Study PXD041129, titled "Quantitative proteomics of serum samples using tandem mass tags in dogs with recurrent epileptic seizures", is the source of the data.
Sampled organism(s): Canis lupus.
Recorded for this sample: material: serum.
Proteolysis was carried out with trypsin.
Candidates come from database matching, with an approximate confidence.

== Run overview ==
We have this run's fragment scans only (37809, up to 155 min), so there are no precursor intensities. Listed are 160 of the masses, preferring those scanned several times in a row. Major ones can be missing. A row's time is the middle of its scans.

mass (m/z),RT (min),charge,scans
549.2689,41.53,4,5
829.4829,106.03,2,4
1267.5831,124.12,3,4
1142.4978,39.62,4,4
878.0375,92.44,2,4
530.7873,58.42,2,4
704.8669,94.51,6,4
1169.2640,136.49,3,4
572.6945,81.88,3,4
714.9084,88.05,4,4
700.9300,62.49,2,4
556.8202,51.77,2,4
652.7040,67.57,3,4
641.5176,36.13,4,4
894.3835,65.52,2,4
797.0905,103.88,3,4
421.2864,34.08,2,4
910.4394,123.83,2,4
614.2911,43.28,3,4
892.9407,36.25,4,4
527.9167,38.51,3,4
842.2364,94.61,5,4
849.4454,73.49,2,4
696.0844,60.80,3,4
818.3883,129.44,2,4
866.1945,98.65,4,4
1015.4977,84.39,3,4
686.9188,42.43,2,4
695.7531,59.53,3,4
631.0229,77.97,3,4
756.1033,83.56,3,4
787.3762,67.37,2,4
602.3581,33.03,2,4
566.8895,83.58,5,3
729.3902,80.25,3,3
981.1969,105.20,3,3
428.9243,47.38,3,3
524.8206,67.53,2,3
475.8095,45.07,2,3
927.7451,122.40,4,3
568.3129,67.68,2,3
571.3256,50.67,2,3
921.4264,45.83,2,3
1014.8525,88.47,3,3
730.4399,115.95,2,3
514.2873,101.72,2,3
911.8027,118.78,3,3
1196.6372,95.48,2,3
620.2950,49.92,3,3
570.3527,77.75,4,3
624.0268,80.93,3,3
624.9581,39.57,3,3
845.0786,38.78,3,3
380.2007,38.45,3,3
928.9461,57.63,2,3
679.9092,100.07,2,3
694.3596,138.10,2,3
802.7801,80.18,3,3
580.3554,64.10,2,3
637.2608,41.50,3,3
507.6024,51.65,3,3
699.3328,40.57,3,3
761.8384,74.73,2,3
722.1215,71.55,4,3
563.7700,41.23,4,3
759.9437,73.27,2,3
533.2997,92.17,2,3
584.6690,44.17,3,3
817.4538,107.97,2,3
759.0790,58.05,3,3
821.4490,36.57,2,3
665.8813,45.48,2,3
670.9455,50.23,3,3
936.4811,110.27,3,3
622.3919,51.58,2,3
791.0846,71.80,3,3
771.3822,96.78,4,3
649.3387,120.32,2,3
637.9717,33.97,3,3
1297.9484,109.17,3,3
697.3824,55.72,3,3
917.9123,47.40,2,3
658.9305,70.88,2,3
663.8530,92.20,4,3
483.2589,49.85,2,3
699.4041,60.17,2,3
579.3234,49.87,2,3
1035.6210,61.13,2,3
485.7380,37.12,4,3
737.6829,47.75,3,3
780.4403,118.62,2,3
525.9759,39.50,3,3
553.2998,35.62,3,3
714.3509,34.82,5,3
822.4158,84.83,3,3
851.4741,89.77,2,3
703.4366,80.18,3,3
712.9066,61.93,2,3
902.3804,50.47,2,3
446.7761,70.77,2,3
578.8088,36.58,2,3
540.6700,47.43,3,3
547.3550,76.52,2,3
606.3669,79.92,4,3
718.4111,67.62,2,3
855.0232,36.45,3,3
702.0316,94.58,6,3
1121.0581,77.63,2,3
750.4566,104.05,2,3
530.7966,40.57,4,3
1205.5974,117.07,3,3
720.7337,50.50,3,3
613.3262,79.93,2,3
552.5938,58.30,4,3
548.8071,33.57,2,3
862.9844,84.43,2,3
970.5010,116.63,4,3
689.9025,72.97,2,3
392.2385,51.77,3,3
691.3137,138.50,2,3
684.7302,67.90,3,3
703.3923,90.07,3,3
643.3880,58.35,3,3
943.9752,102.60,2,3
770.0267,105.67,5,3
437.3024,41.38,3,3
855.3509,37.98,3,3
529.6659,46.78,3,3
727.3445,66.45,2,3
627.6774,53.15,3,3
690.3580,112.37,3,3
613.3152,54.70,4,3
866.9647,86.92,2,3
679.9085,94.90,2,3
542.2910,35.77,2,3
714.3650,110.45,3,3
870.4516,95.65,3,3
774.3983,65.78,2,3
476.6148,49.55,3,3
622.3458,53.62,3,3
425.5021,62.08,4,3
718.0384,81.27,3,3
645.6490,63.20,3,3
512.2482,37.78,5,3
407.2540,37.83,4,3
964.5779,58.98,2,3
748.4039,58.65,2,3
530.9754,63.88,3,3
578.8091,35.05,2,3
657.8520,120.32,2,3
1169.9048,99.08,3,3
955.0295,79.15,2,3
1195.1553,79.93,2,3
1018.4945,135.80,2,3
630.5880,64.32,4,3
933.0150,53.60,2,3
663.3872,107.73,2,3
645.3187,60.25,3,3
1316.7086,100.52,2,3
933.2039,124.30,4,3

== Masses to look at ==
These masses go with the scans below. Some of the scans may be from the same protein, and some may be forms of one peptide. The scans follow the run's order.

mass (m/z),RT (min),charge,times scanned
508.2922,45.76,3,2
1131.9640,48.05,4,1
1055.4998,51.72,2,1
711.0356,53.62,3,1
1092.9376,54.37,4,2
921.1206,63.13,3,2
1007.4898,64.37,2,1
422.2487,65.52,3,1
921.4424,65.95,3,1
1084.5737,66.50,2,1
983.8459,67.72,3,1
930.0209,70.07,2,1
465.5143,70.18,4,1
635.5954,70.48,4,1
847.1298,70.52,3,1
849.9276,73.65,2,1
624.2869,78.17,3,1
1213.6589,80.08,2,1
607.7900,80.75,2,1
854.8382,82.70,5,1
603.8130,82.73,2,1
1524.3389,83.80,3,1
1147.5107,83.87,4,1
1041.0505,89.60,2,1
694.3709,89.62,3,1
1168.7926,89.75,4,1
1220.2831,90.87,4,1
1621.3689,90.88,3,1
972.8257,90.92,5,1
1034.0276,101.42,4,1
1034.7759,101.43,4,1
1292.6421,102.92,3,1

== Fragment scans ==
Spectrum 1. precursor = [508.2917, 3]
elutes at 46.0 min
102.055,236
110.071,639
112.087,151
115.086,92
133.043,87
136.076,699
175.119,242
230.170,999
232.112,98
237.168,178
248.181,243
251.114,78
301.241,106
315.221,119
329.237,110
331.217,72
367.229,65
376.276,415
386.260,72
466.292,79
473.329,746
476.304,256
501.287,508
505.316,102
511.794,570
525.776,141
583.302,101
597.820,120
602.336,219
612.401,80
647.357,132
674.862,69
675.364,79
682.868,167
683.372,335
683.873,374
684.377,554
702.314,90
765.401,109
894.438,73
Likeliest peptide: (+229.16)-VGDTYERPK(+229.16)
Conf.: 0.99
Source protein: Fibronectin (FN1, Q28275)
Fragment ions:
- 230.170: cleaved tag
- 473.329: y2
- 136.076: Imm-Y
- 511.794: y6(2+)
- 501.287: b3
- 376.276: y1
- 102.055: Imm-E
- 602.336: b4
- 237.168: y2(2+)
- 112.087: Imm-R-NH3
- 525.776: b7(2+)
- 597.820: y8(2+)
- 315.221: y3(2+)
- 329.237: b1
- 765.401: b5
- 301.241: a1
- 612.401: y3-NH3
- 894.438: b6
- 386.260: b2

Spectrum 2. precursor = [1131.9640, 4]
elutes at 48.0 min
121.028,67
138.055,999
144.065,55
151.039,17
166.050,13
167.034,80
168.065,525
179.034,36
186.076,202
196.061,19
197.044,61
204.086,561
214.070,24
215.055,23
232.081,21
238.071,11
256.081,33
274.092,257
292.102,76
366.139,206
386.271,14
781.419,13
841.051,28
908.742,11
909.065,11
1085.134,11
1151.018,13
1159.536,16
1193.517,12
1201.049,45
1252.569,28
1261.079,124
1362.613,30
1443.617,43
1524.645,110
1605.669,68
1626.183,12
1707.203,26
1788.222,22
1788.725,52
Likeliest peptide: not identified

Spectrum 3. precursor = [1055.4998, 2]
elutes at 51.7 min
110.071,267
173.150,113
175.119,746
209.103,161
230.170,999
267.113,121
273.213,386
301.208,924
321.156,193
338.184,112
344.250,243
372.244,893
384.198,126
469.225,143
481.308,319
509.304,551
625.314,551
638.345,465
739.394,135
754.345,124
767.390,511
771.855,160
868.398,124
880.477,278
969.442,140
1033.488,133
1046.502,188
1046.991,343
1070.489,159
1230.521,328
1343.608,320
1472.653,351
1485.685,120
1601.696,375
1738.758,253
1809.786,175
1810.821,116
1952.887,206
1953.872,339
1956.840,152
Likeliest peptide: (+229.16)-AAHEEIC(+57.02)TTNEGVMYR
Conf.: 0.99
Source protein: a variant or close relative of Fibronectin (FN1, Q28275)
Fragment ions:
- 230.170: cleaved tag
- 301.208: b1
- 372.244: b2
- 175.119: y1
- 509.304: b3
- 625.314: y5
- 767.390: b5
- 638.345: b4
- 273.213: a1
- 1601.696: y13
- 1472.653: y12
- 1046.991: precursor-NH3(2+)
- 1230.521: y10
- 1343.608: y11
- 481.308: a3
- 880.477: b6
- 110.071: Imm-H
- 1738.758: y14
- 344.250: a2
- 321.156: y2-NH3
- 1046.502: precursor-H2O(2+)
- 1809.786: y15
- 209.103: internal AH
- 771.855: b12(2+)
- 1070.489: y9
- 469.225: y3
- 969.442: y8
- 739.394: a5
- 868.398: y7
- 1485.685: b11
- 338.184: y2

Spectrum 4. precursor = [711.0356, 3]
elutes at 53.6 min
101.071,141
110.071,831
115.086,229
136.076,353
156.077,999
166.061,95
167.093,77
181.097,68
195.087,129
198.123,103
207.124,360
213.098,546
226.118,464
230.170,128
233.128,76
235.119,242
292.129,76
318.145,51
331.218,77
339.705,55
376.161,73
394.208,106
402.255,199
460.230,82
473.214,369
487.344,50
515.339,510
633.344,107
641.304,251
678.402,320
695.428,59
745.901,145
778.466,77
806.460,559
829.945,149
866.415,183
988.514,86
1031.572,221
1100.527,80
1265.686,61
Likeliest peptide: (+229.16)-TAIYQPQPHPQPAPYGH
Conf.: 0.99
Source protein: Fibronectin (FN1, Q28275)
Fragment ions:
- 156.077: y1
- 110.071: Imm-H
- 806.460: b5
- 213.098: y2
- 515.339: b3
- 226.118: internal QP
- 473.214: y4
- 207.124: internal PH-CO
- 136.076: Imm-Y
- 678.402: b4
- 641.304: y6
- 235.119: internal PH
- 1031.572: b7
- 402.255: b2
- 866.415: y8
- 829.945: b13(2+)
- 745.901: b11(2+)
- 101.071: Imm-Q
- 195.087: y2-H2O
- 230.170: cleaved tag
- 633.344: b9(2+)
- 394.208: internal PQPA
- 198.123: internal QP-CO
- 988.514: b16(2+)
- 460.230: internal PQPH
- 1100.527: y10
- 778.466: a5
- 331.218: b1
- 292.129: internal YQ
- 376.161: y3
- 1265.686: b9
- 318.145: internal PYG
- 487.344: a3

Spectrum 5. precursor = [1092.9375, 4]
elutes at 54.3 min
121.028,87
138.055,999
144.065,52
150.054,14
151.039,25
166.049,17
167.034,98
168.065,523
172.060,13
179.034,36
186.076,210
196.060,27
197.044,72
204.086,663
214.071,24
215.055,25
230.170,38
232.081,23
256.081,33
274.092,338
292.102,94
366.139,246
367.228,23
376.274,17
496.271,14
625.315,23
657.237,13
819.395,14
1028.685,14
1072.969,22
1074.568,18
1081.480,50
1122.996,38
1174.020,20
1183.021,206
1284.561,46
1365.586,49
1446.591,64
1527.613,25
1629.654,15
Likeliest peptide: (+229.16)-HEEGHMLN(+2204.77)C(+57.02)TC(+57.02)FGQGR with an M+2 precursor
Conf.: 0.90
Source protein: Fibronectin (FN1, Q28275)
Fragment ions:
- 138.055: oxonium HexNAc fragment
- 204.086: oxonium HexNAc
- 168.065: oxonium HexNAc-2H2O
- 274.092: oxonium NeuAc-H2O
- 366.139: oxonium HexHexNAc
- 186.076: oxonium HexNAc-H2O
- 1183.021: Y1(2+)
- 292.102: oxonium NeuAc
- 1446.591: Y4(2+)
- 144.065: oxonium HexNAc fragment
- 1081.480: Y0(2+)
- 1365.586: Y3(2+)
- 1284.561: Y2(2+)
- 230.170: cleaved tag
- 1527.613: Y5(2+)
- 367.228: b1
- 625.315: b3
- 496.271: b2
- 819.395: b5
- 657.237: oxonium HexHexNAcNeuAc

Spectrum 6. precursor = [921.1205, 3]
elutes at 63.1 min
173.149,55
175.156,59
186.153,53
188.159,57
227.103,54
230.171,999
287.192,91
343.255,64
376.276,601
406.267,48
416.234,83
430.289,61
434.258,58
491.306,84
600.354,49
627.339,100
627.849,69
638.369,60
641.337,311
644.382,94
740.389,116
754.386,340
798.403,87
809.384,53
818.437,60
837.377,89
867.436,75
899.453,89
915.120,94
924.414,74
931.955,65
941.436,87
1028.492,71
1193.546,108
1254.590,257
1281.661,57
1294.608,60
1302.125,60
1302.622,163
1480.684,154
Likeliest peptide: (+229.16)-GFNC(+57.02)ESK(+229.16)PEPEETC(+57.02)FDK(+229.16)
Conf.: 0.99
Source protein: Fibronectin (FN1, Q28275)
Fragment ions:
- 230.171: cleaved tag
- 376.276: y1
- 754.386: b9(2+)
- 641.337: b7(2+)
- 1254.590: y8
- 1480.684: y10
- 1193.546: b16(2+)
- 915.120: precursor-H2O(3+)
- 287.192: b1
- 899.453: y5
- 837.377: b5
- 798.403: y4
- 491.306: y2
- 867.436: b11(2+)
- 924.414: b6
- 1028.492: y6
- 931.955: b12(2+)
- 638.369: y3
- 434.258: b2
- 1281.661: b7
- 227.103: internal PE
- 809.384: a5
- 406.267: a2

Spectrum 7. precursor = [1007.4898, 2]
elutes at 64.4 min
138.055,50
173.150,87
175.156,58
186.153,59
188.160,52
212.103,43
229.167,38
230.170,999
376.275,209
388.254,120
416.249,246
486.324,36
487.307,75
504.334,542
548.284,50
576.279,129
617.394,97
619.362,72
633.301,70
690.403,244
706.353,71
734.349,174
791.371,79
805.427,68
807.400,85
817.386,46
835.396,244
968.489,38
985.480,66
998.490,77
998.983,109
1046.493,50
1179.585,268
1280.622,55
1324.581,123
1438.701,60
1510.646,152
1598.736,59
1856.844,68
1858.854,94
Likeliest peptide: (+229.16)-WC(+57.02)GTTPNYDADQK(+229.16)
Conf.: 0.99
Source protein: Fibronectin (FN1, Q28275)
Fragment ions:
- 230.170: cleaved tag
- 504.334: y2
- 1179.585: y8
- 416.249: b1
- 690.403: y4
- 835.396: b5
- 376.275: y1
- 734.349: b4
- 1510.646: b11
- 576.279: b2
- 1324.581: b9
- 388.254: a1
- 998.983: precursor-NH3(2+)
- 807.400: a5
- 998.490: precursor-H2O(2+)
- 487.307: y2-NH3
- 619.362: y3
- 706.353: a4
- 633.301: b3
- 805.427: y5
- 1438.701: y11
- 1598.736: y12
- 1280.622: y9
- 1046.493: b7
- 548.284: a2
- 817.386: b5-H2O
- 212.103: internal PN
- 968.489: y6
- 486.324: y2-H2O

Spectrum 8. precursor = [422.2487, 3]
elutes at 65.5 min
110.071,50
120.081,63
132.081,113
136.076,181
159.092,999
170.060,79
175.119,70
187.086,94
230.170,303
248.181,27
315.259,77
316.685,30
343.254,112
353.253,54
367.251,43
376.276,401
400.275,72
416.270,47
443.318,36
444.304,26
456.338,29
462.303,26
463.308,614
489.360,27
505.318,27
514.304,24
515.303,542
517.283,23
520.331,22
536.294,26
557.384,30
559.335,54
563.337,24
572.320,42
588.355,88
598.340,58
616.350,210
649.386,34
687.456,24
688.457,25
Likeliest peptide: (+229.16)-IGDTWSK(+229.16)
Conf.: 0.99
Source protein: Fibronectin (FN1, Q28275)
Fragment ions:
- 159.092: Imm-W
- 463.308: y2
- 515.303: b3
- 376.276: y1
- 230.170: cleaved tag
- 616.350: b4
- 343.254: b1
- 588.355: a4
- 315.259: a1
- 400.275: b2
- 598.340: b4-H2O
- 649.386: y3
- 316.685: y3-NH3(2+)

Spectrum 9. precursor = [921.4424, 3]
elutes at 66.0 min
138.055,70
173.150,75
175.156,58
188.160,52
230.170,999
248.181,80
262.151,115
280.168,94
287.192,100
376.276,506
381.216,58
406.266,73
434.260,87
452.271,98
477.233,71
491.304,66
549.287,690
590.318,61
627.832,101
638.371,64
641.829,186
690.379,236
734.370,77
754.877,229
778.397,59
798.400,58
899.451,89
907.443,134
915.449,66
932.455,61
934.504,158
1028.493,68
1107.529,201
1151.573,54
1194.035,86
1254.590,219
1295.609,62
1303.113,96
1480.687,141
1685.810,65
Compared with scan 6, this peptide measures about 0.97 Da heavier. Recurring here: that scan's y1, y2, y3, y4, y5, y6, y8 and y10. Moved by the same mass, divided by the ion's charge: scan 6's b7(2+) to 641.829, b9(2+) to 754.877, b12(2+) to 932.455, b16(2+) to 1194.035.
Likeliest peptide: (+229.16)-GFN(+0.98)C(+57.02)ESK(+229.16)PEPEETC(+57.02)FDK(+229.16)
Conf.: 0.99
Source protein: Fibronectin (FN1, Q28275)
Fragment ions:
- 230.170: cleaved tag
- 549.287: b3
- 376.276: y1
- 754.877: b9(2+)
- 1254.590: y8
- 1107.529: y14(2+)
- 641.829: b7(2+)
- 1480.687: y10
- 287.192: b1
- 899.451: y5
- 434.260: b2
- 1194.035: b16(2+)
- 734.370: internal C(+57.02)ESK(+229.16)
- 406.266: a2
- 1028.493: y6
- 915.449: precursor-H2O(3+)
- 491.304: y2
- 638.371: y3
- 932.455: b12(2+)
- 798.400: y4

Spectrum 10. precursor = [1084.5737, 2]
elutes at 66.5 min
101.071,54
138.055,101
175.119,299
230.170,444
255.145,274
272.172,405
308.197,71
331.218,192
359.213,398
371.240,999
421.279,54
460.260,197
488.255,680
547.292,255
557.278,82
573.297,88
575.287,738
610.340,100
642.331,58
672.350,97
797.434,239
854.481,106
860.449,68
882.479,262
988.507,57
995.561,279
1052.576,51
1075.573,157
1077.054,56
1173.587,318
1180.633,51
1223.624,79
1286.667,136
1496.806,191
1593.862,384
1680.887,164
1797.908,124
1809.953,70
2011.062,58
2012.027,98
Likeliest peptide: (+229.16)-EESPPLIGQQSTVSDVPR
Conf.: 0.99
Source protein: a variant or close relative of Fibronectin (FN1, Q28275)
Fragment ions:
- 371.240: y3
- 575.287: b3
- 488.255: b2
- 230.170: cleaved tag
- 272.172: y2
- 359.213: b1
- 1593.862: y15
- 1173.587: y11
- 175.119: y1
- 995.561: b7
- 255.145: y2-NH3
- 882.479: b6
- 547.292: a3
- 797.434: y15(2+)
- 460.260: a2
- 331.218: a1
- 1680.887: y16
- 1075.573: precursor-H2O(2+)
- 1286.667: y12
- 1797.908: b15
- 854.481: a6
- 573.297: y5
- 557.278: b3-H2O
- 308.197: internal PPL
- 860.449: y8
- 988.507: y9
- 421.279: internal PPLI
- 101.071: Imm-Q
- 1052.576: b8
- 1180.633: b9

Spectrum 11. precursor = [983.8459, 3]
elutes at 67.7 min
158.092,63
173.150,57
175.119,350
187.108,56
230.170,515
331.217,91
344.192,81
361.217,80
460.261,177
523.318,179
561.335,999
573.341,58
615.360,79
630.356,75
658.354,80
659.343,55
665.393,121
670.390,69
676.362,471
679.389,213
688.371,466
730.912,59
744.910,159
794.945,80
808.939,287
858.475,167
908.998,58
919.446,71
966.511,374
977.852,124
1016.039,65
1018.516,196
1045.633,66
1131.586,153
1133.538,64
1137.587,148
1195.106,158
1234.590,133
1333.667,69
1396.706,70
Likeliest peptide: (+229.16)-TEIDK(+229.16)PSQMQVTDVQDN(+0.98)SISVR
Conf.: 0.99
Source protein: a variant or close relative of Fibronectin (FN1, Q28275)
Fragment ions:
- 561.335: y5
- 230.170: cleaved tag
- 676.362: y6
- 688.371: b4
- 966.511: b13(2+)
- 175.119: y1
- 808.939: b10(2+)
- 679.389: b8(2+)
- 1018.516: y9
- 523.318: b5(2+)
- 460.261: b2
- 858.475: b11(2+)
- 744.910: b9(2+)
- 1195.106: b17(2+)
- 1131.586: y18(2+)
- 1137.587: b16(2+)
- 1234.590: y11
- 331.217: b1
- 344.192: y3-NH3
- 361.217: y3
- 658.354: y6-H2O
- 615.360: b7(2+)
- 919.446: y8
- 670.390: b8-H2O(2+)
- 1333.667: y12
- 1045.633: b5
- 1016.039: b14(2+)
- 1133.538: y10
- 158.092: y1-NH3
- 573.341: b3
- 908.998: b12(2+)
- 187.108: internal SV

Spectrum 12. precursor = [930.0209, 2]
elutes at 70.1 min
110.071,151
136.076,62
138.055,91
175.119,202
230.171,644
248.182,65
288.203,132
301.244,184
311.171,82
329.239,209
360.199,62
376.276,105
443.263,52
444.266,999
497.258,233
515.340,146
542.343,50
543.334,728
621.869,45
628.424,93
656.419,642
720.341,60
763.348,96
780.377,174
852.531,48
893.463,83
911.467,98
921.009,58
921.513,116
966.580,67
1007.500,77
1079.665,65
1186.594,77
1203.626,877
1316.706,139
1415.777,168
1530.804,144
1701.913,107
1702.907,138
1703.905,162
Likeliest peptide: (+229.16)-VDVIPVNLPGEHGQR
Conf.: 0.99
Source protein: Fibronectin (FN1, Q28275)
Fragment ions:
- 444.266: b2
- 1203.626: y11
- 543.334: b3
- 230.171: cleaved tag
- 656.419: b4
- 497.258: y4
- 329.239: b1
- 175.119: y1
- 301.244: a1
- 780.377: y7
- 1415.777: y13
- 110.071: Imm-H
- 515.340: a3
- 1530.804: y14
- 1316.706: y12
- 921.513: precursor-NH3(2+)
- 763.348: y7-NH3
- 628.424: a4
- 893.463: y8
- 311.171: internal PVN
- 1186.594: y11-NH3
- 1007.500: y9
- 966.580: b7
- 1079.665: b8
- 360.199: y3
- 921.009: precursor-H2O(2+)

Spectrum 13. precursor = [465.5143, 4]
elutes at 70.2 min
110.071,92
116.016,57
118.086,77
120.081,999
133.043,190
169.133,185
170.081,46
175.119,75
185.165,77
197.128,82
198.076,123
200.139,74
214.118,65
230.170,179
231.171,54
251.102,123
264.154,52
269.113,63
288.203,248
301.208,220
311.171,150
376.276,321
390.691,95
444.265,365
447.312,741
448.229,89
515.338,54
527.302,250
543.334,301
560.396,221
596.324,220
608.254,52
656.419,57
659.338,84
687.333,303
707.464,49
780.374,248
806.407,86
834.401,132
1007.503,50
The same neutral mass as scan 12, in a different charge state and at about the same time. Recurring here: that scan's b2, b3, b4, y1, y7 and y9.
Likeliest peptide: (+229.16)-VDVIPVNLPGEHGQR
Conf.: 0.90
Source protein: Fibronectin (FN1, Q28275)
Fragment ions:
- 444.265: b2
- 543.334: b3
- 780.374: y7
- 230.170: cleaved tag
- 390.691: y7(2+)
- 110.071: Imm-H
- 175.119: y1
- 656.419: b4
- 231.171: cleaved tag isotope
- 515.338: a3
- 1007.503: y9

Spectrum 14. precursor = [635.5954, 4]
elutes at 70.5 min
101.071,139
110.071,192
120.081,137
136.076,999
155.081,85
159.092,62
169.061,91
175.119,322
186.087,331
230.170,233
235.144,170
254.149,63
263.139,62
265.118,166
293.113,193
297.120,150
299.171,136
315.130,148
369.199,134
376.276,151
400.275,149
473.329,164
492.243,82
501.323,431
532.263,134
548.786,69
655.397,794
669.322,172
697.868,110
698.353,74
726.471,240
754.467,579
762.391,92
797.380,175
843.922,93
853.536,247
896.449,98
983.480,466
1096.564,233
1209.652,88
Likeliest peptide: (+229.16)-GLTPGVVYEGQLISVQHYGHR
Conf.: 0.99
Source protein: Fibronectin (FN1, Q28275)
Fragment ions:
- 136.076: Imm-Y
- 655.397: b5
- 754.467: b6
- 983.480: y8
- 501.323: b3
- 186.087: internal GQ
- 175.119: y1
- 853.536: b7
- 726.471: a6
- 230.170: cleaved tag
- 1096.564: y9
- 293.113: internal YE
- 110.071: Imm-H
- 797.380: y6
- 669.322: y5
- 235.144: internal VY-CO
- 265.118: internal YE-CO
- 473.329: a3
- 297.120: internal EGQ-H2O
- 400.275: b2
- 315.130: internal EGQ
- 101.071: Imm-Q
- 299.171: internal GQL
- 369.199: y3
- 532.263: y4
- 697.868: y12(2+)
- 896.449: y7
- 843.922: y14(2+)
- 762.391: y13(2+)
- 1209.652: y10
- 155.081: internal PG
- 492.243: y8(2+)
- 548.786: y9(2+)
- 254.149: internal PGV
- 263.139: internal VY

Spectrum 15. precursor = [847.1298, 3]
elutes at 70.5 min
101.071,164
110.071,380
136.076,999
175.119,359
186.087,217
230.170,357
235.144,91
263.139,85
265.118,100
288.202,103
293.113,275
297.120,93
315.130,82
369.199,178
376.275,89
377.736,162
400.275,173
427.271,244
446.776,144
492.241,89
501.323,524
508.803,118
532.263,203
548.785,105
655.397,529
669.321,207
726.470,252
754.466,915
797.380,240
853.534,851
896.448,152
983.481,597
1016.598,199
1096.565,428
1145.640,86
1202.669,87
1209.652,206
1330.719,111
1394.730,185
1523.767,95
The same neutral mass as scan 14, in a different charge state and at about the same time. The peaks in common include scan 14's y5, y6, y7, y8, y8(2+), y9, y9(2+) and y10.
Likeliest peptide: (+229.16)-GLTPGVVYEGQLISVQHYGHR
Conf.: 0.99
Source protein: Fibronectin (FN1, Q28275)
Fragment ions:
- 136.076: Imm-Y
- 754.466: b6
- 853.534: b7
- 983.481: y8
- 655.397: b5
- 501.323: b3
- 1096.565: y9
- 110.071: Imm-H
- 175.119: y1
- 230.170: cleaved tag
- 293.113: internal YE
- 726.470: a6
- 797.380: y6
- 186.087: internal GQ
- 669.321: y5
- 1209.652: y10
- 532.263: y4
- 1016.598: b8
- 1394.730: y12
- 369.199: y3
- 400.275: b2
- 101.071: Imm-Q
- 896.448: y7
- 1330.719: b11
- 548.785: y9(2+)
- 265.118: internal YE-CO
- 1523.767: y13
- 297.120: internal EGQ-H2O
- 235.144: internal VY-CO
- 492.241: y8(2+)
- 1202.669: b10
- 1145.640: b9
- 263.139: internal VY
- 315.130: internal EGQ

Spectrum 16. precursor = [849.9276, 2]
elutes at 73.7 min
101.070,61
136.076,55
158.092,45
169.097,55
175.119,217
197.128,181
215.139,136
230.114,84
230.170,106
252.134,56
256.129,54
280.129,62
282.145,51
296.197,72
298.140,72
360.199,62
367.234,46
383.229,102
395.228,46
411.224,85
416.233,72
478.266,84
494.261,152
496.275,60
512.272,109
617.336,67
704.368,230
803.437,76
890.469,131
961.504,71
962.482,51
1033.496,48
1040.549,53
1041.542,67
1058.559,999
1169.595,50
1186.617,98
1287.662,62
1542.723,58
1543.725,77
Likeliest peptide: (+229.16)-GEWTC(+57.02)VAYSQLR
Conf.: 0.90
Source protein: Fibronectin (FN1, Q28275)
Fragment ions:
- 175.119: y1
- 230.170: cleaved tag
- 416.233: b2
- 360.199: y6-H2O(2+)
- 101.070: Imm-Q
- 136.076: Imm-Y
- 1033.496: b7
- 158.092: y1-NH3

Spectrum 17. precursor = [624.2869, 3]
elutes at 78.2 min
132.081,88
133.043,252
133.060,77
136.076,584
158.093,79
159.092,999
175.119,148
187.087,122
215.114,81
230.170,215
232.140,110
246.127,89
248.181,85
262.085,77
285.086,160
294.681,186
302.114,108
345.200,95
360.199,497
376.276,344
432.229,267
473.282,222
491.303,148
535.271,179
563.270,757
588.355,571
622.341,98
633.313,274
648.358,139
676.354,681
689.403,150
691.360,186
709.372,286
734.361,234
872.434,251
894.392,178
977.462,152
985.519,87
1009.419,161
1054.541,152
Likeliest peptide: (+229.16)-DSMIWDC(+57.02)TC(+57.02)IGAGR
Conf.: 0.99
Source protein: Fibronectin (FN1, Q28275)
Fragment ions:
- 159.092: Imm-W
- 563.270: b3
- 676.354: b4
- 360.199: y4
- 633.313: y6
- 432.229: b2
- 133.043: Imm-C(cam)
- 734.361: y7
- 473.282: y5
- 230.170: cleaved tag
- 535.271: a3
- 894.392: y8
- 1009.419: y9
- 977.462: b6
- 175.119: y1
- 648.358: a4
- 232.140: y2
- 302.114: internal WD
- 345.200: b1
- 215.114: y2-NH3
- 158.093: y1-NH3
- 262.085: internal C(+57.02)T

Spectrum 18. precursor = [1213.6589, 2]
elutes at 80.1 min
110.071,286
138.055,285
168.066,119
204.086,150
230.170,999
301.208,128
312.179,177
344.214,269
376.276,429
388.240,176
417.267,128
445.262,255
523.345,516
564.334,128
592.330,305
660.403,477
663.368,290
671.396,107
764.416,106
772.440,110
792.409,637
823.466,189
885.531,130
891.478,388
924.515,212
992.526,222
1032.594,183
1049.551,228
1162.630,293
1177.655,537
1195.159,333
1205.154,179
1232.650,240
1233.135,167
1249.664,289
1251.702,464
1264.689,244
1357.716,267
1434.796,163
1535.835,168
Likeliest peptide: (+229.16)-NTFAEVTGLSPGVTYHFK(+229.16)
Conf.: 0.99
Source protein: Fibronectin (FN1, Q28275)
Fragment ions:
- 230.170: cleaved tag
- 792.409: b5
- 1177.655: y8
- 523.345: y2
- 660.403: y3
- 376.276: y1
- 891.478: b6
- 592.330: b3
- 1162.630: b9
- 663.368: b4
- 1249.664: b10
- 110.071: Imm-H
- 344.214: b1
- 445.262: b2
- 1264.689: y9
- 1049.551: b8
- 992.526: b7
- 924.515: y5
- 823.466: y4
- 1205.154: precursor-NH3(2+)
- 1535.835: y12
- 1434.796: y11
- 564.334: a3
- 417.267: a2
- 764.416: a5

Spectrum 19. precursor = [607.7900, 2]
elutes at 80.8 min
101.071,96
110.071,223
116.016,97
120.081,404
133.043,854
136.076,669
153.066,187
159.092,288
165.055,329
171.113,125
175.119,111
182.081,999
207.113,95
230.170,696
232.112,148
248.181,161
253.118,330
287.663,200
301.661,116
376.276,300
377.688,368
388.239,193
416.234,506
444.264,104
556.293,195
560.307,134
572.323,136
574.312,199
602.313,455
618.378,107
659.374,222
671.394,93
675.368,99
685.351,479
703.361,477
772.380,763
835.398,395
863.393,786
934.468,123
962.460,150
Likeliest peptide: (+229.16)-GEWTC(+57.02)VAY
Conf.: 0.99
Source protein: Fibronectin (FN1, Q28275)
Fragment ions:
- 182.081: y1
- 133.043: Imm-C(cam)
- 863.393: b5
- 230.170: cleaved tag
- 136.076: Imm-Y
- 416.234: b2
- 685.351: b4-H2O
- 703.361: b4
- 602.313: b3
- 835.398: a5
- 253.118: y2
- 159.092: Imm-W
- 388.239: a2
- 962.460: b6
- 171.113: internal VA
- 934.468: a6
- 675.368: a4

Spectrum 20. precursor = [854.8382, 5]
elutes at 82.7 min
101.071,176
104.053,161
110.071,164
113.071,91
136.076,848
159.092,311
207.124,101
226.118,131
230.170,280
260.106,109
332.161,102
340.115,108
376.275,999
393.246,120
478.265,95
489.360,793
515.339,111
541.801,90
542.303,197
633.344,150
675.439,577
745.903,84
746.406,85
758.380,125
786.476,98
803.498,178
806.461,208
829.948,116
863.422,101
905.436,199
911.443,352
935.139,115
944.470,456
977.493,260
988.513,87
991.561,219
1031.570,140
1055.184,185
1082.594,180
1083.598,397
Relative to scan 4, this peptide measures about 2139.07 Da heavier. The peaks in common include that scan's b3, b5, b7, b9(2+), b11(2+), b13(2+) and b16(2+).
Likeliest peptide: (+229.16)-TAIYQPQPHPQPAPYGHC(+57.02)VTDSGVVYSVGMQWLK(+229.16)
Conf.: 0.99
Source protein: Fibronectin (FN1, Q28275)
Fragment ions:
- 376.275: y1
- 136.076: Imm-Y
- 489.360: y2
- 675.439: y3
- 944.470: b24(3+)
- 911.443: b23(3+)
- 159.092: Imm-W
- 230.170: cleaved tag
- 977.493: b25(3+)
- 991.561: y6
- 806.461: b5
- 803.498: y4
- 101.071: Imm-Q
- 110.071: Imm-H
- 104.053: Imm-M
- 633.344: b9(2+)
- 1031.570: b7
- 226.118: internal QP
- 758.380: b18(3+)
- 829.948: b13(2+)
- 515.339: b3
- 260.106: internal C(+57.02)V
- 332.161: internal APY
- 863.422: b21(3+)
- 786.476: y4-NH3
- 988.513: b16(2+)
- 746.406: b11(2+) isotope
- 745.903: b11(2+)

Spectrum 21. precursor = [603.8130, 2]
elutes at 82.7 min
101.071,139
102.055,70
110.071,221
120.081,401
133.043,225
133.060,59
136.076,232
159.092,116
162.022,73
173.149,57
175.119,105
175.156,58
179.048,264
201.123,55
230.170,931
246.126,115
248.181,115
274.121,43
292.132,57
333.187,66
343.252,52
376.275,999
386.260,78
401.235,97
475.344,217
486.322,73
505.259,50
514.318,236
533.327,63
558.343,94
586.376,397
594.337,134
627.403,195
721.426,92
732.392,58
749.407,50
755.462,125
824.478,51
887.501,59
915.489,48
Likeliest peptide: (+229.16)-GNLLQC(+57.02)IC(+57.02)
Conf.: 0.99
Source protein: Fibronectin (FN1, Q28275)
Fragment ions:
- 230.170: cleaved tag
- 179.048: y1
- 514.318: b3
- 133.043: Imm-C(cam)
- 627.403: b4
- 101.071: Imm-Q
- 755.462: b5
- 401.235: b2
- 486.322: a3
- 887.501: a6
- 292.132: y2
- 915.489: b6
- 274.121: y2-H2O

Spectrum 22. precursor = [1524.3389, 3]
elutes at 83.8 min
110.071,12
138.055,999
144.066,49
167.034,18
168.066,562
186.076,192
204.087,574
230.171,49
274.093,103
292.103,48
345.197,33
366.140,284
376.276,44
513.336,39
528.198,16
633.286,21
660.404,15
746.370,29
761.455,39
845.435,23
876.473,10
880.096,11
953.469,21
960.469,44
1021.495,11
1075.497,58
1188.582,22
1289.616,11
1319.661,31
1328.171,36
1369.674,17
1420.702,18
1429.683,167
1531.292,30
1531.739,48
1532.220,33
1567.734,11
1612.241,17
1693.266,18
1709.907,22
Likeliest peptide: (+229.16)-DQC(+57.02)IVDDITYNVN(+1913.68)DTFHK(+229.16) with an M+2 precursor
Conf.: 0.90
Source protein: Fibronectin (FN1, Q28275)
Fragment ions:
- 138.055: oxonium HexNAc fragment
- 204.087: oxonium HexNAc
- 168.066: oxonium HexNAc-2H2O
- 366.140: oxonium HexHexNAc
- 186.076: oxonium HexNAc-H2O
- 1429.683: Y1(2+)
- 274.093: oxonium NeuAc-H2O
- 1075.497: b7
- 144.066: oxonium HexNAc fragment
- 230.171: cleaved tag
- 292.103: oxonium NeuAc
- 376.276: y1
- 960.469: b6
- 761.455: y4
- 513.336: y2
- 1328.171: Y0(2+)
- 345.197: b1
- 746.370: b4
- 845.435: b5
- 1188.582: b8
- 633.286: b3
- 953.469: Y1(3+)
- 528.198: oxonium Hex2HexNAc
- 660.404: y3
- 110.071: Imm-H
- 1289.616: b9
- 876.473: y5

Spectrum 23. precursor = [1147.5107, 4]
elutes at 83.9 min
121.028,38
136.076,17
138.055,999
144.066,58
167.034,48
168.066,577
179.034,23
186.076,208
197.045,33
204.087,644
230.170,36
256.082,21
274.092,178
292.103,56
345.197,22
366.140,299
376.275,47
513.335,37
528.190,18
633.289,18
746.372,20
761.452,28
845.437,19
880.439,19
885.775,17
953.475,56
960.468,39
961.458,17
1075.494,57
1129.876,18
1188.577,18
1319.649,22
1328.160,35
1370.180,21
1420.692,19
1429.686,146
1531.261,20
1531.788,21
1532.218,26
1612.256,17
Likeliest peptide: (+229.16)-DQC(+57.02)IVDDITYNVNDTFHK(+229.16) with an N-glycan of about 1931 Da, composition not settled, taking the precursor as the M+1 isotope peak
Conf.: 0.90
Source protein: Fibronectin (FN1, Q28275)
Fragment ions:
- 138.055: oxonium HexNAc fragment
- 204.087: oxonium HexNAc
- 168.066: oxonium HexNAc-2H2O
- 366.140: oxonium HexHexNAc
- 186.076: oxonium HexNAc-H2O
- 144.066: oxonium HexNAc fragment
- 1075.494: b7
- 953.475: Y1(3+)
- 376.275: y1
- 960.468: b6
- 513.335: y2
- 230.170: cleaved tag
- 1328.160: Y0(2+)
- 761.452: y4
- 345.197: b1
- 746.372: b4
- 845.437: b5
- 633.289: b3
- 1188.577: b8
- 528.190: oxonium Hex2HexNAc
- 1612.256: Y3(2+)
- 136.076: Imm-Y
- 885.775: Y0(3+)

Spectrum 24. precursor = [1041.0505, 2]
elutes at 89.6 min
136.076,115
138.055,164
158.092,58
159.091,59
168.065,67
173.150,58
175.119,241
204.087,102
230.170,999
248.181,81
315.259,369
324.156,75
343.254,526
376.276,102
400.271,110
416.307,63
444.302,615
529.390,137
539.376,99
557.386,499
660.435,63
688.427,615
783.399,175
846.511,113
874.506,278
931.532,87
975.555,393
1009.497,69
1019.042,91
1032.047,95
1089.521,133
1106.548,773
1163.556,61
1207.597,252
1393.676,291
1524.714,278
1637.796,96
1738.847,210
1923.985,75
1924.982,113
Likeliest peptide: (+229.16)-ITIMWTPPESTVTGYR
Conf.: 0.99
Source protein: Fibronectin (FN1, Q28275)
Fragment ions:
- 230.170: cleaved tag
- 1106.548: y10
- 688.427: b4
- 444.302: b2
- 343.254: b1
- 557.386: b3
- 975.555: b6
- 315.259: a1
- 1393.676: y12
- 874.506: b5
- 1524.714: y13
- 1207.597: y11
- 175.119: y1
- 1738.847: y15
- 783.399: y7
- 529.390: a3
- 1089.521: y10-NH3
- 136.076: Imm-Y
- 846.511: a5
- 539.376: b3-H2O
- 1637.796: y14
- 1032.047: precursor-H2O(2+)
- 324.156: internal PPE
- 1009.497: y9
- 660.435: a4
- 416.307: a2
- 159.091: Imm-W
- 158.092: y1-NH3

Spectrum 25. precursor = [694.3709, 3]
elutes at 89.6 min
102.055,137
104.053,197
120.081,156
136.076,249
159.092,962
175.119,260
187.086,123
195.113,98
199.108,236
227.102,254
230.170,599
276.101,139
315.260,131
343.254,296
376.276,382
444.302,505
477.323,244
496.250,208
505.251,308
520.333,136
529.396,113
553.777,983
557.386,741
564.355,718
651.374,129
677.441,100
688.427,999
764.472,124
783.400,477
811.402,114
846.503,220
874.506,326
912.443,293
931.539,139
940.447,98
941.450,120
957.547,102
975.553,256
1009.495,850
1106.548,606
Same neutral mass as scan 24, at another charge and at about the same time. Recurring here: scan 24's b3, b4, b5, b6, y1, y7, y9 and y10.
Likeliest peptide: (+229.16)-ITIMWTPPESTVTGYR
Conf.: 0.99
Source protein: Fibronectin (FN1, Q28275)
Fragment ions:
- 688.427: b4
- 553.777: y10(2+)
- 159.092: Imm-W
- 1009.495: y9
- 557.386: b3
- 1106.548: y10
- 230.170: cleaved tag
- 444.302: b2
- 783.400: y7
- 874.506: b5
- 505.251: y9(2+)
- 343.254: b1
- 912.443: y8
- 175.119: y1
- 975.553: b6
- 227.102: internal PE
- 136.076: Imm-Y
- 199.108: internal TP
- 496.250: y4
- 104.053: Imm-M
- 102.055: Imm-E
- 315.260: a1
- 529.396: a3
- 957.547: b6-H2O
- 195.113: internal PP

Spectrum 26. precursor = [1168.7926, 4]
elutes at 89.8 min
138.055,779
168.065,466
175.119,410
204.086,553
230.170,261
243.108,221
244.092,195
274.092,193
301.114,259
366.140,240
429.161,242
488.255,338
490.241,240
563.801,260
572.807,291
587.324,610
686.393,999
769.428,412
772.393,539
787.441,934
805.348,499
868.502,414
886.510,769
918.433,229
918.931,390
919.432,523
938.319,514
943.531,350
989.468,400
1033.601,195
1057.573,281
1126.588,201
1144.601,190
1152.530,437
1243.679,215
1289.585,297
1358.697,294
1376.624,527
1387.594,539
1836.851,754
Likeliest peptide: (+229.16)-EEVVTVGNSVDQGLNQPTDDSC(+57.02)FDPYTVSHYAIGEEWER
Conf.: 0.99
Source protein: a variant or close relative of Fibronectin (FN1, Q28275)
Fragment ions:
- 686.393: b4
- 787.441: b5
- 886.510: b6
- 1836.851: y15
- 587.324: b3
- 1387.594: y23(2+)
- 1376.624: y11
- 919.432: y15(2+) isotope
- 805.348: y6
- 1152.530: y9
- 868.502: b6-H2O
- 769.428: b5-H2O
- 175.119: y1
- 989.468: y8
- 918.931: y15(2+)
- 943.531: b7
- 488.255: b2
- 1289.585: y10
- 1358.697: b11
- 1057.573: b8
- 230.170: cleaved tag
- 301.114: internal DQG
- 429.161: internal PTDD
- 490.241: y3
- 918.433: y7
- 243.108: internal NQ
- 1243.679: b10
- 1126.588: b9-H2O
- 244.092: internal DQ
- 1144.601: b9

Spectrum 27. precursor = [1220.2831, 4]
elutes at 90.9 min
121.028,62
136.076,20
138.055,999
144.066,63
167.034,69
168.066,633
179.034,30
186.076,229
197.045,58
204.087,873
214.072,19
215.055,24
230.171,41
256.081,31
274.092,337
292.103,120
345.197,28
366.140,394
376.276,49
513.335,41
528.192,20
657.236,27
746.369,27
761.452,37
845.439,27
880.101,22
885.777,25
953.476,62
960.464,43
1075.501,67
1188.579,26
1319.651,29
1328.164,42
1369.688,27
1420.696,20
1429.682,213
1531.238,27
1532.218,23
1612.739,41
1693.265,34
Likeliest peptide: (+229.16)-DQC(+57.02)IVDDITYNVNDTFHK(+229.16), glycosylated (about 2223 Da of glycan, composition uncertain)
Conf.: 0.90
Source protein: Fibronectin (FN1, Q28275)
Fragment ions:
- 138.055: oxonium HexNAc fragment
- 204.087: oxonium HexNAc
- 168.066: oxonium HexNAc-2H2O
- 366.140: oxonium HexHexNAc
- 186.076: oxonium HexNAc-H2O
- 1075.501: b7
- 144.066: oxonium HexNAc fragment
- 953.476: Y1(3+)
- 376.276: y1
- 960.464: b6
- 1328.164: Y0(2+)
- 230.171: cleaved tag
- 513.335: y2
- 761.452: y4
- 345.197: b1
- 845.439: b5
- 746.369: b4
- 1531.238: Y2(2+)
- 1188.579: b8
- 885.777: Y0(3+)
- 136.076: Imm-Y
- 528.192: oxonium Hex2HexNAc

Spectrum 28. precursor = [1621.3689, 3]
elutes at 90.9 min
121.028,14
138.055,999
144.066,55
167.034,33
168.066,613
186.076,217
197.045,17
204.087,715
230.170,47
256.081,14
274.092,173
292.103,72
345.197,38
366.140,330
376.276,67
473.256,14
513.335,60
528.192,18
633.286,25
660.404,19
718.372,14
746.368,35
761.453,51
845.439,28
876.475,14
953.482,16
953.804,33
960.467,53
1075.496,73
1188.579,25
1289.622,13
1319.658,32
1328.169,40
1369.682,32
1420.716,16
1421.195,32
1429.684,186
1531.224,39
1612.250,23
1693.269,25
Likeliest peptide: unknown

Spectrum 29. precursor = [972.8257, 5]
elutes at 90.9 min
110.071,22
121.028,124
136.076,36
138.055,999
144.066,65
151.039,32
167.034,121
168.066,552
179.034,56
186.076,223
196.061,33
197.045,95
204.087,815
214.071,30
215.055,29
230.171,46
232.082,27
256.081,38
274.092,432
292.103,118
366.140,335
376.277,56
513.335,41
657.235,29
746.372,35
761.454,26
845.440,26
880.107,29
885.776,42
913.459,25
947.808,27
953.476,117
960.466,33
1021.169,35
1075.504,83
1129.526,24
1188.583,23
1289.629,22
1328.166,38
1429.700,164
Likeliest peptide: (+229.16)-DQC(+57.02)IVDDITYNVN(+2204.77)DTFHK(+229.16)
Conf.: 0.90
Source protein: Fibronectin (FN1, Q28275)
Fragment ions:
- 138.055: oxonium HexNAc fragment
- 204.087: oxonium HexNAc
- 168.066: oxonium HexNAc-2H2O
- 274.092: oxonium NeuAc-H2O
- 366.140: oxonium HexHexNAc
- 186.076: oxonium HexNAc-H2O
- 1429.700: Y1(2+)
- 292.103: oxonium NeuAc
- 953.476: Y1(3+)
- 1075.504: b7
- 144.066: oxonium HexNAc fragment
- 376.277: y1
- 230.171: cleaved tag
- 885.776: Y0(3+)
- 513.335: y2
- 1328.166: Y0(2+)
- 136.076: Imm-Y
- 746.372: b4
- 1021.169: Y2(3+)
- 960.466: b6
- 657.235: oxonium HexHexNAcNeuAc
- 845.440: b5
- 761.454: y4
- 1188.583: b8
- 1289.629: b9
- 110.071: Imm-H

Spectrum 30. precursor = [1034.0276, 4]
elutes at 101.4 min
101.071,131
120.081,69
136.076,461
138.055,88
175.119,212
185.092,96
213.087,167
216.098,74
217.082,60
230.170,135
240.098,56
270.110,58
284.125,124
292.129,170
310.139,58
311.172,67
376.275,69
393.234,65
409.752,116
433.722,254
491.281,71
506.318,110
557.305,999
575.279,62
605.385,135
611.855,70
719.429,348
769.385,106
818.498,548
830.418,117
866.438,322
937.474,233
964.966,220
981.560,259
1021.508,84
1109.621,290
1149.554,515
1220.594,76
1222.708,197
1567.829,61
Likeliest peptide: (+229.16)-YIVNVYQISEEGEQSLILSTSQTTAPDAPPDPAVDR
Conf.: 0.90
Source protein: Fibronectin (FN1, Q28275)
Fragment ions:
- 557.305: y5
- 818.498: b5
- 1149.554: y11
- 136.076: Imm-Y
- 719.429: b4
- 866.438: y8
- 1109.621: b7
- 981.560: b6
- 433.722: y8(2+)
- 937.474: y9
- 175.119: y1
- 1222.708: b8
- 292.129: internal YQ
- 213.087: internal PD
- 230.170: cleaved tag
- 605.385: b3
- 101.071: Imm-Q
- 284.125: internal APD
- 506.318: b2
- 769.385: y7
- 185.092: internal PD-CO
- 1220.594: y12
- 216.098: internal QS
- 393.234: b1
- 575.279: y11(2+)
- 1567.829: b11
- 217.082: internal SE
- 310.139: internal PPD

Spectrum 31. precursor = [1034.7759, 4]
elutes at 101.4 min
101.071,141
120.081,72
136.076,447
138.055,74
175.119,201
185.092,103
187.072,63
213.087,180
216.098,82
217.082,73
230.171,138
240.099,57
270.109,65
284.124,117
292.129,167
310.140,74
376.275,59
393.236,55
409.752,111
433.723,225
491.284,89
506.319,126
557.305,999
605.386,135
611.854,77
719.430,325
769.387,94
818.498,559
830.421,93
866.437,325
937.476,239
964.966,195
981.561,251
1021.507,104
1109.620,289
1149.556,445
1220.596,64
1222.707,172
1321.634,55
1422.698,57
Likeliest peptide: (+229.16)-YIVNVYQISEEGEQSLILSTSQTTAPDAPPDPAVDR with an M+3 precursor
Conf.: 0.85
Source protein: Fibronectin (FN1, Q28275)
Fragment ions:
- 557.305: y5
- 818.498: b5
- 136.076: Imm-Y
- 1149.556: y11
- 719.430: b4
- 866.437: y8
- 1109.620: b7
- 981.561: b6
- 937.476: y9
- 433.723: y8(2+)
- 175.119: y1
- 213.087: internal PD
- 1222.707: b8
- 292.129: internal YQ
- 101.071: Imm-Q
- 230.171: cleaved tag
- 605.386: b3
- 506.319: b2
- 284.124: internal APD
- 185.092: internal PD-CO
- 769.387: y7
- 216.098: internal QS
- 310.140: internal PPD
- 217.082: internal SE
- 1220.596: y12
- 187.072: internal EG
- 1422.698: y14
- 393.236: b1
- 1321.634: y13

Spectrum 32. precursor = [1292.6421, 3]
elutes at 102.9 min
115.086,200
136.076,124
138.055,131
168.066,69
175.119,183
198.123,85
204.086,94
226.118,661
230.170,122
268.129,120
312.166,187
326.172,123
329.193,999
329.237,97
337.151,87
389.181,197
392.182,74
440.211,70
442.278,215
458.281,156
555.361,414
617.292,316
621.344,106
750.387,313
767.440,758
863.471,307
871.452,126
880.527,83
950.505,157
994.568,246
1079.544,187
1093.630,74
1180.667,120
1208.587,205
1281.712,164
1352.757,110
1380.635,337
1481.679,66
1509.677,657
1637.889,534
Likeliest peptide: (+229.16)-VEYELSEEGDEPQYLDLPSTATSVNIPDLLPGR
Conf.: 0.99
Source protein: Fibronectin (FN1, Q28275)
Fragment ions:
- 329.193: y3
- 767.440: y7
- 226.118: internal PQ
- 1509.677: b11
- 1637.889: y16
- 555.361: y5
- 1380.635: b10
- 617.292: internal PQYLD
- 750.387: b4
- 863.471: b5
- 994.568: y9
- 442.278: y4
- 1208.587: b8
- 389.181: internal PQY
- 1079.544: b7
- 312.166: y3-NH3
- 175.119: y1
- 1281.712: y12
- 950.505: b6
- 458.281: b2
- 136.076: Imm-Y
- 326.172: internal DLP
- 230.170: cleaved tag
- 1180.667: y11
- 1352.757: y13
- 621.344: b3
- 329.237: b1
- 198.123: internal PQ-CO
- 880.527: y8
- 1093.630: y10
- 392.182: internal YLD
- 440.211: internal NIPD
- 1481.679: a11

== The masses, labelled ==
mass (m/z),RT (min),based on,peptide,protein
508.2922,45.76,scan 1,(+229.16)-VGDTYERPK(+229.16),FN1
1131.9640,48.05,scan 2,unknown,-
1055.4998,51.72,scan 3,(+229.16)-AAHEEIC(+57.02)TTNEGVMYR,a variant or close relative of FN1
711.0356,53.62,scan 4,(+229.16)-TAIYQPQPHPQPAPYGH,FN1
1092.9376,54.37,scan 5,(+229.16)-HEEGHMLN(+2204.77)C(+57.02)TC(+57.02)FGQGR with an M+2 precursor,FN1
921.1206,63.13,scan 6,(+229.16)-GFNC(+57.02)ESK(+229.16)PEPEETC(+57.02)FDK(+229.16),FN1
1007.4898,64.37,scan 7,(+229.16)-WC(+57.02)GTTPNYDADQK(+229.16),FN1
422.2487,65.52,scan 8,(+229.16)-IGDTWSK(+229.16),FN1
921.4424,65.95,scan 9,(+229.16)-GFN(+0.98)C(+57.02)ESK(+229.16)PEPEETC(+57.02)FDK(+229.16),FN1
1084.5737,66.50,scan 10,(+229.16)-EESPPLIGQQSTVSDVPR,a variant or close relative of FN1
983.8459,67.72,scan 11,(+229.16)-TEIDK(+229.16)PSQMQVTDVQDN(+0.98)SISVR,a variant or close relative of FN1
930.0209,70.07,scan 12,(+229.16)-VDVIPVNLPGEHGQR,FN1
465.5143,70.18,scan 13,(+229.16)-VDVIPVNLPGEHGQR,FN1
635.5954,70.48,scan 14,(+229.16)-GLTPGVVYEGQLISVQHYGHR,FN1
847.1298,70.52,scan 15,(+229.16)-GLTPGVVYEGQLISVQHYGHR,FN1
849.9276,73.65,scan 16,(+229.16)-GEWTC(+57.02)VAYSQLR,FN1
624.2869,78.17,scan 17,(+229.16)-DSMIWDC(+57.02)TC(+57.02)IGAGR,FN1
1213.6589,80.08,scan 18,(+229.16)-NTFAEVTGLSPGVTYHFK(+229.16),FN1
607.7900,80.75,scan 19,(+229.16)-GEWTC(+57.02)VAY,FN1
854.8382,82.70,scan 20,(+229.16)-TAIYQPQPHPQPAPYGHC(+57.02)VTDSGVVYSVGMQWLK(+229.16),FN1
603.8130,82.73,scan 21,(+229.16)-GNLLQC(+57.02)IC(+57.02),FN1
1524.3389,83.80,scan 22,(+229.16)-DQC(+57.02)IVDDITYNVN(+1913.68)DTFHK(+229.16) with an M+2 precursor,FN1
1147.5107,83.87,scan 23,"(+229.16)-DQC(+57.02)IVDDITYNVNDTFHK(+229.16), glycosylated (about 1931 Da of glycan, composition uncertain), taking the precursor as the M+1 isotope peak",FN1
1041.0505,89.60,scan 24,(+229.16)-ITIMWTPPESTVTGYR,FN1
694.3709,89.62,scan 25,(+229.16)-ITIMWTPPESTVTGYR,FN1
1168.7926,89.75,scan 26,(+229.16)-EEVVTVGNSVDQGLNQPTDDSC(+57.02)FDPYTVSHYAIGEEWER,a variant or close relative of FN1
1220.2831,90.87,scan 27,(+229.16)-DQC(+57.02)IVDDITYNVNDTFHK(+229.16) carrying about 2223 Da of N-glycan of unsettled composition,FN1
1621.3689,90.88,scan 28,unknown,-
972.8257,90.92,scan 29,(+229.16)-DQC(+57.02)IVDDITYNVN(+2204.77)DTFHK(+229.16),FN1
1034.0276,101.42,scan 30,(+229.16)-YIVNVYQISEEGEQSLILSTSQTTAPDAPPDPAVDR,FN1
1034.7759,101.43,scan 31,(+229.16)-YIVNVYQISEEGEQSLILSTSQTTAPDAPPDPAVDR with an M+3 precursor,FN1
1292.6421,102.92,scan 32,(+229.16)-VEYELSEEGDEPQYLDLPSTATSVNIPDLLPGR,FN1

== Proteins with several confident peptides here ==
- Scans 1, 3, 4, 5, 6, 7, 8, 9, 10, 11, 12, 13, 14, 15, 16, 17, 18, 19, 20, 21, 22, 23, 24, 25, 26, 27, 29, 30, 31 and 32: 22 peptides of Fibronectin (FN1, Q28275) or of its close relatives.